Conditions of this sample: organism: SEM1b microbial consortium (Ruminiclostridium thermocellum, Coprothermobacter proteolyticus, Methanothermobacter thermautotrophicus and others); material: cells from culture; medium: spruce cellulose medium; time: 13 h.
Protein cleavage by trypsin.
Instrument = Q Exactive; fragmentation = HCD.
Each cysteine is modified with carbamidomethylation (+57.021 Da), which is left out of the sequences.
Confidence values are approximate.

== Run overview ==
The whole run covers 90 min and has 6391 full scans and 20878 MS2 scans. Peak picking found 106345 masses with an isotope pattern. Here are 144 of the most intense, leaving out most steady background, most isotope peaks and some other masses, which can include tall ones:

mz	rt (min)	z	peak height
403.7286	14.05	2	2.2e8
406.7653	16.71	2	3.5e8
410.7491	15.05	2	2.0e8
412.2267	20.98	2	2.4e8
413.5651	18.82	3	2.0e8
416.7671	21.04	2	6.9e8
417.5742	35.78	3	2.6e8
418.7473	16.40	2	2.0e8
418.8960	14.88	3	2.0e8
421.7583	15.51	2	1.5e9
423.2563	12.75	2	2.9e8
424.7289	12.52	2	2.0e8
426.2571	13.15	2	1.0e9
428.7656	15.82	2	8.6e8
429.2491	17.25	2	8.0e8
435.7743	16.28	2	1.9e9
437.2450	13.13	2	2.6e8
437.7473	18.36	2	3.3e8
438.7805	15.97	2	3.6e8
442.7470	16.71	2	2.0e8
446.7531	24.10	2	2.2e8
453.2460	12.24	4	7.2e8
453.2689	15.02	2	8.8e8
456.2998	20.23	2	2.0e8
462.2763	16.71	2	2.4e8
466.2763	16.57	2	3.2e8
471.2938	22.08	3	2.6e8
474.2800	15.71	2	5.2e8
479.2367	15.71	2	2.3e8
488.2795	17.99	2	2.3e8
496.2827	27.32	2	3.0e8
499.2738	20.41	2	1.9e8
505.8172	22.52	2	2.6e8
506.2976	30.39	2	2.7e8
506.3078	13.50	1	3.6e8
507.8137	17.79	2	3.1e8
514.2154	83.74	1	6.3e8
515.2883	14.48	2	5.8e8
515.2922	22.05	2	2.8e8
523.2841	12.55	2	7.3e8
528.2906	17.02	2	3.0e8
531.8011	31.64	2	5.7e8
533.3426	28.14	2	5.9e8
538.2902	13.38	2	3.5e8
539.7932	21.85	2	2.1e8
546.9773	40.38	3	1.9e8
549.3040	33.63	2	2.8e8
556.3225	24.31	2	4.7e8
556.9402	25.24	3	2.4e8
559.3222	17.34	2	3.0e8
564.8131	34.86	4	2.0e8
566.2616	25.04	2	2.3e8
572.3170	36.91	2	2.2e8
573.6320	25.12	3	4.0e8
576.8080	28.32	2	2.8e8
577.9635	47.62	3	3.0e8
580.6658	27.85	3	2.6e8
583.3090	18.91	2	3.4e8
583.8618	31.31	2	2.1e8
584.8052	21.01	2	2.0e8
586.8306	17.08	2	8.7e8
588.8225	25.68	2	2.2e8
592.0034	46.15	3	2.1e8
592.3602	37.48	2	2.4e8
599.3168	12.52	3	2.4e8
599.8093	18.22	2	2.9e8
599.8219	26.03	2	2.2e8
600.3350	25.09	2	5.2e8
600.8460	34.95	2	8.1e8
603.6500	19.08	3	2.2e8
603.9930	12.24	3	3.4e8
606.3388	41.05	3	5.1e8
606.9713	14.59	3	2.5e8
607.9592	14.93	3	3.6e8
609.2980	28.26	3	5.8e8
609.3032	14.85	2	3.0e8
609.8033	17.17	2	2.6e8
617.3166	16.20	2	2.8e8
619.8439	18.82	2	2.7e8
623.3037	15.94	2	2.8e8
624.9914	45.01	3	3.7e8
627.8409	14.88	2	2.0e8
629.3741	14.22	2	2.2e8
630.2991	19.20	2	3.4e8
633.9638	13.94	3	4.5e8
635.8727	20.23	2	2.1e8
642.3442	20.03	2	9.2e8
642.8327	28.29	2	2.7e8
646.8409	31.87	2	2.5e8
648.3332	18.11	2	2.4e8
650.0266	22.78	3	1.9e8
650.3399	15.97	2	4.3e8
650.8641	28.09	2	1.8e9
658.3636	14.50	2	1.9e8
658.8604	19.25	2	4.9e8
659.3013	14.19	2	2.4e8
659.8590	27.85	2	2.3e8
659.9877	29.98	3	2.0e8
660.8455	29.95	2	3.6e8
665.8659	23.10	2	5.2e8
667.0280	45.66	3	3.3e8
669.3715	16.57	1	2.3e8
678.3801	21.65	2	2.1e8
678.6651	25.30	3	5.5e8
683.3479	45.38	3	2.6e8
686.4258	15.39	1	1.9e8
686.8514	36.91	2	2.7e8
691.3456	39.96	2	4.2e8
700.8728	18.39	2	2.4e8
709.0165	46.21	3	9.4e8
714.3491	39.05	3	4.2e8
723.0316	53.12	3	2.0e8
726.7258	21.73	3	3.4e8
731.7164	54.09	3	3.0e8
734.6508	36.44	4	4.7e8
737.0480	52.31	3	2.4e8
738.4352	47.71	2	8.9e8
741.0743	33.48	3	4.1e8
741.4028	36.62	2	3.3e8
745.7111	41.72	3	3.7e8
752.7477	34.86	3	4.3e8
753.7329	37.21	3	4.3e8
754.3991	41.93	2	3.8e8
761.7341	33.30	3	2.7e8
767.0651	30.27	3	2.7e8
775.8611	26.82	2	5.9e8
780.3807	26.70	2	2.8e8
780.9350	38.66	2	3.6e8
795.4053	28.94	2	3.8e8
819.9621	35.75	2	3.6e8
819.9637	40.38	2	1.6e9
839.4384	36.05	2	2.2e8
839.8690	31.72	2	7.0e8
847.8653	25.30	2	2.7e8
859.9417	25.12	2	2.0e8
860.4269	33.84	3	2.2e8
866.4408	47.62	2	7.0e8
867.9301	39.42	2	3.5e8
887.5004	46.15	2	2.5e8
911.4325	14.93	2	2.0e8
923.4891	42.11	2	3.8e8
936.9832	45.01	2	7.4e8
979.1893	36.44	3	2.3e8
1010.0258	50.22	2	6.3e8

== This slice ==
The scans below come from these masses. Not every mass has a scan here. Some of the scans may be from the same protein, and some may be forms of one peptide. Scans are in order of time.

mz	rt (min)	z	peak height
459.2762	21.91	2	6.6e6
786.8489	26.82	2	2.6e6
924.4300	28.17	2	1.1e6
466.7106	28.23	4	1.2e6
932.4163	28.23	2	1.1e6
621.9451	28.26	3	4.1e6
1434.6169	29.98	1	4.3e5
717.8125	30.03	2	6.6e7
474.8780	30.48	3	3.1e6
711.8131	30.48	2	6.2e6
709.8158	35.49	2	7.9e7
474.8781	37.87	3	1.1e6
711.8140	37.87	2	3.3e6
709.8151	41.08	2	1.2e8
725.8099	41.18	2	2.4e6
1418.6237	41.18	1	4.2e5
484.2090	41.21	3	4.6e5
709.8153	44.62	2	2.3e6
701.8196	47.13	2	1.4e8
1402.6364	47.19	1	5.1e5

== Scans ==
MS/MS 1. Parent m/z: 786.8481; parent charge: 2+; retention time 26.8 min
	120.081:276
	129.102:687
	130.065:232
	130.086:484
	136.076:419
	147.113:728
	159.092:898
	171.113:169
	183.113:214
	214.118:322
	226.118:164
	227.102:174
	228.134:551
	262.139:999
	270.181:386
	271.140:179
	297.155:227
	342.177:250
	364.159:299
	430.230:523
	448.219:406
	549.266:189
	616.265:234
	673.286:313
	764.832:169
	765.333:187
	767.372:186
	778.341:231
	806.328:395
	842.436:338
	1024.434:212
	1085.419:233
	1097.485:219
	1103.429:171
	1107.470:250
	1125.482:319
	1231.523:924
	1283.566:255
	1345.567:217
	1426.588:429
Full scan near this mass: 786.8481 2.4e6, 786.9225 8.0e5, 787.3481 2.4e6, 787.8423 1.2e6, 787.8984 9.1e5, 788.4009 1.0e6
Annotation:
262.139  y2
1231.523  y10
159.092  W immonium
147.113  y1
129.102  y1-H2O
228.134  b3
130.086  y1-NH3
1426.588  b13
448.219  y3
806.328  b8
214.118  VN internal
1125.482  b11
673.286  y11++
120.081  F immonium
1107.470  b11-H2O
342.177  b4
616.265  y10++
778.341  precursor-NH3++
1097.485  a11
1345.567  y11
1024.434  b10
549.266  y4
767.372  y6
271.140  GVN internal
227.102  PE internal
Matches:
- AGVNPETDFATWDK and a sodium ion in place of a proton (+21.982 Da), position not fixed by the fragments: probable

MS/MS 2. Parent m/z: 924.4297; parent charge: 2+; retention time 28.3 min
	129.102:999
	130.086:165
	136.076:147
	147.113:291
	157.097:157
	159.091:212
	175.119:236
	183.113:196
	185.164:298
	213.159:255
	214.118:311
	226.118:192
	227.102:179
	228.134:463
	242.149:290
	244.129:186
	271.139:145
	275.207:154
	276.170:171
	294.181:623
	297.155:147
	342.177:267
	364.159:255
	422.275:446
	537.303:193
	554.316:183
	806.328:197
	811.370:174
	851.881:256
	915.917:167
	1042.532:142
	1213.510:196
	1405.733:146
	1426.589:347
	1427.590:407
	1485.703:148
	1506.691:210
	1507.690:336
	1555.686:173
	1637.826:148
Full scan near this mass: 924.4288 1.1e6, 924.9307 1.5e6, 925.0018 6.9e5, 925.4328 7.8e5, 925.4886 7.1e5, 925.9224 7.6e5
Annotation:
129.102  y1-H2O
294.181  y2
228.134  b3
422.275  y3
1427.590  b13 isotope
1426.589  b13
1507.690  y12 isotope
147.113  y1
342.177  b4
851.881  y14-NH3++
159.091  W immonium
1506.691  y12
806.328  b8
537.303  y4
276.170  y2-H2O
915.917  precursor-NH3++
130.086  y1-NH3
271.139  GVN internal
1042.532  y8
Matches:
- AGVNPETDFATWDKFK, carrying a sodium ion in place of a proton (+21.982 Da) at an undetermined site: uncertain

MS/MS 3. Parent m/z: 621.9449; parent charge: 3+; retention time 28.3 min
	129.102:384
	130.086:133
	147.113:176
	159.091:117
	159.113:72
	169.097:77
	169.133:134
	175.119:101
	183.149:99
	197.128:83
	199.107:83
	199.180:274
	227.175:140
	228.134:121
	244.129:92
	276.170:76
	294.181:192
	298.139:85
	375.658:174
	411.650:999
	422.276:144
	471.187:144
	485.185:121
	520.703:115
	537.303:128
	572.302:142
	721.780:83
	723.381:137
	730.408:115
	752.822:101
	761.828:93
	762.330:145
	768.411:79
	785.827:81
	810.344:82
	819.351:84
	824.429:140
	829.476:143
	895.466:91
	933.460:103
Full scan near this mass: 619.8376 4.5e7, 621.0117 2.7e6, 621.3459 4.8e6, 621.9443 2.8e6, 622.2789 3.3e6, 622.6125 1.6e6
Compared with scan 1, this peptide measures about 291.13 Da heavier. The peaks in common include scan 1's b3 and y1. Shifted by that mass, divided by the ion's charge: scan 1's y10++ to 761.828 (y12++ here).
Annotation:
129.102  y1-H2O
294.181  y2
147.113  y1
762.330  y12++ isotope
422.276  y3
824.429  y6
723.381  y5
130.086  y1-NH3
537.303  y4
228.134  b3
159.091  W immonium
752.822  y12-H2O++
761.828  y12++
895.466  y7
810.344  y13-NH3++
785.827  b14++
276.170  y2-H2O
Matches:
- AGVNPETDFATWDKFK and a calcium ion in place of two protons (+37.947 Da), position not fixed by the fragments: probable

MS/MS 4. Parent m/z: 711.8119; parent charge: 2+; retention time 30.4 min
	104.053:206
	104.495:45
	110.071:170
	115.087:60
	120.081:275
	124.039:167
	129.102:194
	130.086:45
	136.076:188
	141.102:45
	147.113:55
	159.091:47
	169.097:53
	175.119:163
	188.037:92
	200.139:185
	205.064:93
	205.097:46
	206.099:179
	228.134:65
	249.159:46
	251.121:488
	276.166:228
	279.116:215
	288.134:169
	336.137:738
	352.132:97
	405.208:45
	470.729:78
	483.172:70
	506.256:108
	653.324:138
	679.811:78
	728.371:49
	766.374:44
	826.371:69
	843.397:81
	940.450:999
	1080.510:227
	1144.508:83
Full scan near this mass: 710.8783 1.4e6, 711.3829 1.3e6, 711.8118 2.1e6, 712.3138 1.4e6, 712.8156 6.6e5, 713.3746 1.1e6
Annotation:
940.450  y7
336.137  b3
251.121  a2
120.081  F immonium
276.166  y2
1080.510  y9-CH4SO
279.116  b2
104.053  M immonium
288.134  PW[+3.9949] internal
175.119  y1
653.324  y5
506.256  y4
352.132  FGM[+15.9949] internal
205.064  GM[+15.9949] internal
1144.508  y9
843.397  y6
679.811  precursor-CH4SO++
470.729  y7++
483.172  b4
826.371  y6-NH3
159.091  W immonium
205.097  FG internal
405.208  y3
Matches:
- MFGM[+15.9949]PW[+3.9949]FTETR: probable

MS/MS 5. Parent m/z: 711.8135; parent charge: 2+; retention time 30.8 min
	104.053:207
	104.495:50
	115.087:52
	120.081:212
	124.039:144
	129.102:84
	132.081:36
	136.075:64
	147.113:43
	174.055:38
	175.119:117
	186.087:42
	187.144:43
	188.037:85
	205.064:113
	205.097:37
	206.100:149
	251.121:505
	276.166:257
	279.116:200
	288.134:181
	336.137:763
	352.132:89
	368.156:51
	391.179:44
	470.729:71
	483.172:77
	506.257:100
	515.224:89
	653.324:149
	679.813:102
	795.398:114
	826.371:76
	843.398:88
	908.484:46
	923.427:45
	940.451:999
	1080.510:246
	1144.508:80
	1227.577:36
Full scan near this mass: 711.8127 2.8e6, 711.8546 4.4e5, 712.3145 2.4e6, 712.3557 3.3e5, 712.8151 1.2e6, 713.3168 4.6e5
Same precursor as scan 4 and at about the same time. Recurring here: scan 4's y1, y2, y4, y5, y6, y7, y7++ and y9.
Annotation:
940.451  y7
336.137  b3
251.121  a2
276.166  y2
1080.510  y9-CH4SO
120.081  F immonium
104.053  M immonium
279.116  b2
288.134  PW[+3.9949] internal
653.324  y5
175.119  y1
205.064  GM[+15.9949] internal
679.813  precursor-CH4SO++
506.257  y4
352.132  FGM[+15.9949] internal
843.398  y6
1144.508  y9
483.172  b4
826.371  y6-NH3
470.729  y7++
923.427  y7-NH3
205.097  FG internal
1227.577  y10-CH4SO
Matches:
- MFGM[+15.9949]PW[+3.9949]FTETR: probable

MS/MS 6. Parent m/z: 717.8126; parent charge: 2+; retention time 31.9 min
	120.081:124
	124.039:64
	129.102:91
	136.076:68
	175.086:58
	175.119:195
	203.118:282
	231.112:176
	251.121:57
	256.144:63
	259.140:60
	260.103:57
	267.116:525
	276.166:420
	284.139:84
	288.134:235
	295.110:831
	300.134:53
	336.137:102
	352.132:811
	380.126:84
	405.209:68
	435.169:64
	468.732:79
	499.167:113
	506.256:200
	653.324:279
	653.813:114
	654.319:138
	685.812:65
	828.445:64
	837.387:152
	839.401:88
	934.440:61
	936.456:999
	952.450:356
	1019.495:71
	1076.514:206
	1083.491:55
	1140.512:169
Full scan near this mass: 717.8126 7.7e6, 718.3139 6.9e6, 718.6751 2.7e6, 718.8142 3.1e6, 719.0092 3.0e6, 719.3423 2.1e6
Against scan 5, the neutral mass is about 12.00 Da heavier. Recurring here: scan 5's y1, y2, y4 and y5.
Annotation:
936.456  y7
295.110  b2
352.132  b3
267.116  a2
276.166  y2
653.324  y5
288.134  b3-CH4SO
1076.514  y9-CH4SO
506.256  y4
175.119  y1
231.112  b2-CH4SO
1140.512  y9
120.081  F immonium
499.167  b4
839.401  y6
284.139  PW internal
468.732  y7++
1019.495  y8-CH4SO
405.209  y3
685.812  precursor-CH4SO++
435.169  b4-CH4SO
256.144  PW-CO internal
259.140  y2-NH3
1083.491  y8
Matches:
- M[+15.9949]FGM[+15.9949]PWFTETR: secure

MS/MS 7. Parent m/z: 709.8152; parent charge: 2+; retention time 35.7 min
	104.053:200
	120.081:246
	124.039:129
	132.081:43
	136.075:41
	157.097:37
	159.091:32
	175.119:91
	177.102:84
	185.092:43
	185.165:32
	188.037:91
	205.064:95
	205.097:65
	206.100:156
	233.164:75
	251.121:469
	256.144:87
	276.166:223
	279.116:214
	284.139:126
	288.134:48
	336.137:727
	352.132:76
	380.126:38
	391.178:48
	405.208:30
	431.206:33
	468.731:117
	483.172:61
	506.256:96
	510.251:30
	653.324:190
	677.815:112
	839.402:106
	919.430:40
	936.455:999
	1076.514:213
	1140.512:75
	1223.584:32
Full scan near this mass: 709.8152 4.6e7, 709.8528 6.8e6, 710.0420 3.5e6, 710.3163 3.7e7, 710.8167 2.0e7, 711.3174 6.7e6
Relative to scan 6, this peptide measures about 15.99 Da lighter. Recurring here: that scan's y2, y3, y4, y5, y6, y7, y7++ and y9. Moved by the same mass: scan 6's b2 to 279.116, b3 to 336.137, b4 to 483.172.
Annotation:
936.455  y7
336.137  b3
251.121  a2
120.081  F immonium
276.166  y2
279.116  b2
1076.514  y9-CH4SO
104.053  M immonium
653.324  y5
284.139  PW internal
468.731  y7++
677.815  precursor-CH4SO++
839.402  y6
506.256  y4
205.064  GM[+15.9949] internal
175.119  y1
256.144  PW-CO internal
177.102  FG-CO internal
352.132  FGM[+15.9949] internal
1140.512  y9
205.097  FG internal
483.172  b4
919.430  y7-NH3
431.206  PWF internal
159.091  W immonium
1223.584  y10-CH4SO
405.208  y3
Matches:
- MFGM[+15.9949]PWFTETR: secure

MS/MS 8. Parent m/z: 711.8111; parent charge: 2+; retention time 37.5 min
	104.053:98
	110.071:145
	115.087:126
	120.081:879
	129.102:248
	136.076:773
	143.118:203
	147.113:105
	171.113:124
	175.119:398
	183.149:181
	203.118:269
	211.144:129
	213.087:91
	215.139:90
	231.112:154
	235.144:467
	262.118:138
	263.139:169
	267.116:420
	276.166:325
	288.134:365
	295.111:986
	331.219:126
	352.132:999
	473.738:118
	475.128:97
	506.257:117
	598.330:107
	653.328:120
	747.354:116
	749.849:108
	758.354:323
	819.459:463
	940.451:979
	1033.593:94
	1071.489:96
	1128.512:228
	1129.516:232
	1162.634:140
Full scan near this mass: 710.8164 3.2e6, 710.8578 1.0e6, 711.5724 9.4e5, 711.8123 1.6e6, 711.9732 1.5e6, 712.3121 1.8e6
The same precursor as scan 4, but 7 min later. A modification may sit on another residue here, which would move the fragments between the two sites. Recurring here: scan 4's y1, y2, y4, y5 and y7.
Annotation:
352.132  b3
295.111  b2
940.451  y7
120.081  F immonium
267.116  a2
175.119  y1
288.134  b3-CH4SO
276.166  y2
1129.516  y9 isotope
1128.512  y9
231.112  b2-CH4SO
653.328  y5
506.257  y4
104.053  M immonium
1071.489  y8
Matches:
- M[+15.9949]FGMPW[+3.9949]FTETR: probable

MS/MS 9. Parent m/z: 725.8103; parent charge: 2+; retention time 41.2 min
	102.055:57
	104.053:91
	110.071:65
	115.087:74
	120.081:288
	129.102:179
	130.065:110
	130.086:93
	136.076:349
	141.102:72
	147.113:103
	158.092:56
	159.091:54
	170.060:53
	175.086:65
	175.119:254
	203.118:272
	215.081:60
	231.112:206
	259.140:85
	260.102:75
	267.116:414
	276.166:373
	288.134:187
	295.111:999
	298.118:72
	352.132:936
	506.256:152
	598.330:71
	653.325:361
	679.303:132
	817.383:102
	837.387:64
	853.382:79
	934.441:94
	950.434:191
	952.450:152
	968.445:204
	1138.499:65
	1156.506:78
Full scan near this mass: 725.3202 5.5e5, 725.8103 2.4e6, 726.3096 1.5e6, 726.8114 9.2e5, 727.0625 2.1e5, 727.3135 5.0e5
Relative to scan 6, the neutral mass is about 16.00 Da heavier. Shared peaks include scan 6's b2, b3, y1, y2, y4 and y5. Moved by the same mass: that scan's y9 to 1156.506.
Annotation:
295.111  b2
352.132  b3
267.116  a2
276.166  y2
653.325  y5
120.081  F immonium
175.119  y1
231.112  b2-CH4SO
968.445  y7
950.434  y7-H2O
288.134  b3-CH4SO
506.256  y4
104.053  M immonium
259.140  y2-NH3
853.382  y6-H2O
1156.506  y9
1138.499  y9-H2O
102.055  E immonium
158.092  y1-NH3
159.091  W immonium
Matches:
- M[+15.9949]FGMPW[+31.9898]FTETR: probable

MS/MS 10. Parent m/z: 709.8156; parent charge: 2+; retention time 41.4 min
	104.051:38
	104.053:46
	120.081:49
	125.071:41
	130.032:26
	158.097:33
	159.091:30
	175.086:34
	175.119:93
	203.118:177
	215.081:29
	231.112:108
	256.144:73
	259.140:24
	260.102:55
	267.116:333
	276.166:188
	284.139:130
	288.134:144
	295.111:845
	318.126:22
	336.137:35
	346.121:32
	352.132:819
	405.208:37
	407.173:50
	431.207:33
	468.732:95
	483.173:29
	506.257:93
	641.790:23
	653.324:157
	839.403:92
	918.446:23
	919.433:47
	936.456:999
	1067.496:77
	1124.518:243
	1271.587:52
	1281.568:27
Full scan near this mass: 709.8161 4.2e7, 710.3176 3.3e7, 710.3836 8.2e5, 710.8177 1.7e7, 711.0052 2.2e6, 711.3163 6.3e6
Same precursor as scan 7, but 6 min later. A modification may sit on another residue here, which would move the fragments between the two sites. Recurring here: scan 7's y1, y2, y3, y4, y5, y6, y7 and y7++.
Annotation:
936.456  y7
295.111  b2
352.132  b3
267.116  a2
1124.518  y9
276.166  y2
653.324  y5
288.134  b3-CH4SO
284.139  PW internal
231.112  b2-CH4SO
468.732  y7++
506.257  y4
175.119  y1
839.403  y6
1067.496  y8
256.144  PW-CO internal
1271.587  y10
120.081  F immonium
919.433  y7-NH3
104.053  M immonium
405.208  y3
336.137  FGM internal
431.207  PWF internal
159.091  W immonium
483.173  b4
259.140  y2-NH3
918.446  y7-H2O
Matches:
- M[+15.9949]FGMPWFTETR: secure

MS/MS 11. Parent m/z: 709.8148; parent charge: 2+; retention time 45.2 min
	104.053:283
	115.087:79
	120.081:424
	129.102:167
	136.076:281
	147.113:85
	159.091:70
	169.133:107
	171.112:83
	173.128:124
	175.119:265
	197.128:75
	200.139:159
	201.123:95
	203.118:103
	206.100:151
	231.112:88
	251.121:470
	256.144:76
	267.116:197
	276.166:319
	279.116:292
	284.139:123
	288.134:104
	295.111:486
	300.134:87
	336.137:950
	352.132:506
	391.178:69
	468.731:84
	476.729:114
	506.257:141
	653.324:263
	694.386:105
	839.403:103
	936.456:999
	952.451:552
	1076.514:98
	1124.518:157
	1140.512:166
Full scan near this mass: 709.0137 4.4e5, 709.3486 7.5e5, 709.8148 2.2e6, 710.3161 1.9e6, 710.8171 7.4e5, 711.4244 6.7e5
Same precursor as scan 7, but 9 min later. A modification may sit on another residue here, which would move the fragments between the two sites. The peaks in common include that scan's y1, y2, y4, y5, y6, y7 and y7++.
Annotation:
936.456  y7
336.137  FGM internal
352.132  b3
295.111  b2
120.081  F immonium
276.166  y2
104.053  M immonium
175.119  y1
653.324  y5
267.116  a2
1124.518  y9
506.257  y4
284.139  PW internal
288.134  b3-CH4SO
839.403  y6
231.112  b2-CH4SO
468.731  y7++
256.144  PW-CO internal
159.091  W immonium
Matches:
- M[+15.9949]FGMPWFTETR: favoured
- MFGM[+15.9949]PWFTETR: outside chance
The site of the modification is ambiguous.

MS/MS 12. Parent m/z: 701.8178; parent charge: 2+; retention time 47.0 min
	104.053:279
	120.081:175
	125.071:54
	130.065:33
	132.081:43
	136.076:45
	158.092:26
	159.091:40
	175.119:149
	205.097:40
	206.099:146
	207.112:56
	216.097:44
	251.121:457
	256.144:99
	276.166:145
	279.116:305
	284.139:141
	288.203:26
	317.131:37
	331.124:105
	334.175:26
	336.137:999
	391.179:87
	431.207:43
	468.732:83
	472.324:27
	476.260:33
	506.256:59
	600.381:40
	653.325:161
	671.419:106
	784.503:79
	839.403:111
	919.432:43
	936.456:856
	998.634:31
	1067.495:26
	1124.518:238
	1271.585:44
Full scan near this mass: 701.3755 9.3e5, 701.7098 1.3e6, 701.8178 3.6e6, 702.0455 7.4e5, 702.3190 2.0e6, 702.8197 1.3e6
Relative to scan 7, this peptide measures about 15.99 Da lighter. The peaks in common include scan 7's b3, y1, y2, y4, y5, y6, y7 and y7++. Moved by the same mass: scan 7's y9 to 1124.518.
Annotation:
336.137  b3
936.456  y7
251.121  a2
279.116  b2
104.053  M immonium
1124.518  y9
120.081  F immonium
653.325  y5
175.119  y1
276.166  y2
284.139  PW internal
839.403  y6
256.144  PW-CO internal
468.732  y7++
506.256  y4
1271.585  y10
431.207  PWF internal
919.432  y7-NH3
205.097  FG internal
159.091  W immonium
1067.495  y8
158.092  y1-NH3
Matches:
- MFGMPWFTETR: secure

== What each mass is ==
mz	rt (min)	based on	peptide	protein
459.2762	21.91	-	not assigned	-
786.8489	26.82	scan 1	AGVNPETDFATWDK + a sodium ion in place of a proton (+21.982 Da) (site open)	Extracellular solute-binding protein family 1 (A3DE73)
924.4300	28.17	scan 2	AGVNPETDFATWDKFK with a sodium ion in place of a proton (+21.982 Da); the site is not settled (only a guess)	Extracellular solute-binding protein family 1 (A3DE73), if the peptide is right
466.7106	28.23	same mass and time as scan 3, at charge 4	AGVNPETDFATWDKFK with a calcium ion in place of two protons (+37.947 Da); the site is not settled	Extracellular solute-binding protein family 1 (A3DE73)
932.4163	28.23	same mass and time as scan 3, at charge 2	AGVNPETDFATWDKFK and a calcium ion in place of two protons (+37.947 Da), position not fixed by the fragments	Extracellular solute-binding protein family 1 (A3DE73)
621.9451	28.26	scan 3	AGVNPETDFATWDKFK with a calcium ion in place of two protons (+37.947 Da) (unlocalised)	Extracellular solute-binding protein family 1 (A3DE73)
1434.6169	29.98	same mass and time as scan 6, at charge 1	M[+15.9949]FGM[+15.9949]PWFTETR	Extracellular solute-binding protein family 1 (A3DE73)
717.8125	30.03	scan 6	M[+15.9949]FGM[+15.9949]PWFTETR	Extracellular solute-binding protein family 1 (A3DE73)
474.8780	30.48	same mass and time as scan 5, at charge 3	MFGM[+15.9949]PW[+3.9949]FTETR	Extracellular solute-binding protein family 1 (A3DE73)
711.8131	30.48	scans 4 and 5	MFGM[+15.9949]PW[+3.9949]FTETR	Extracellular solute-binding protein family 1 (A3DE73)
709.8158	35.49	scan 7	MFGM[+15.9949]PWFTETR	Extracellular solute-binding protein family 1 (A3DE73)
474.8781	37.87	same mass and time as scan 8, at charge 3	M[+15.9949]FGMPW[+3.9949]FTETR	Extracellular solute-binding protein family 1 (A3DE73)
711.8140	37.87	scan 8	M[+15.9949]FGMPW[+3.9949]FTETR	Extracellular solute-binding protein family 1 (A3DE73)
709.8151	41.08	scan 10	M[+15.9949]FGMPWFTETR	Extracellular solute-binding protein family 1 (A3DE73)
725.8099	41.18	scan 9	M[+15.9949]FGMPW[+31.9898]FTETR	Extracellular solute-binding protein family 1 (A3DE73)
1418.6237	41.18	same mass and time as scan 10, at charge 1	M[+15.9949]FGMPWFTETR	Extracellular solute-binding protein family 1 (A3DE73)
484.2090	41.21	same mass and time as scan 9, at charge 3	M[+15.9949]FGMPW[+31.9898]FTETR	Extracellular solute-binding protein family 1 (A3DE73)
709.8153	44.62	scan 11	M[+15.9949]FGMPWFTETR (site uncertain)	Extracellular solute-binding protein family 1 (A3DE73)
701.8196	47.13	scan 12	MFGMPWFTETR	Extracellular solute-binding protein family 1 (A3DE73)
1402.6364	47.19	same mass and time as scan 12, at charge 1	MFGMPWFTETR	Extracellular solute-binding protein family 1 (A3DE73)

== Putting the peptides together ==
- Scans 1, 3, 4, 5, 6, 7, 8, 9, 10, 11 and 12: 3 peptides of Extracellular solute-binding protein family 1 (Cthe_1020, A3DE73, Acetivibrio thermocellus). These scans cover residues 155-165 and 177-192 of its 459 residues. Scan 2 may belong here too.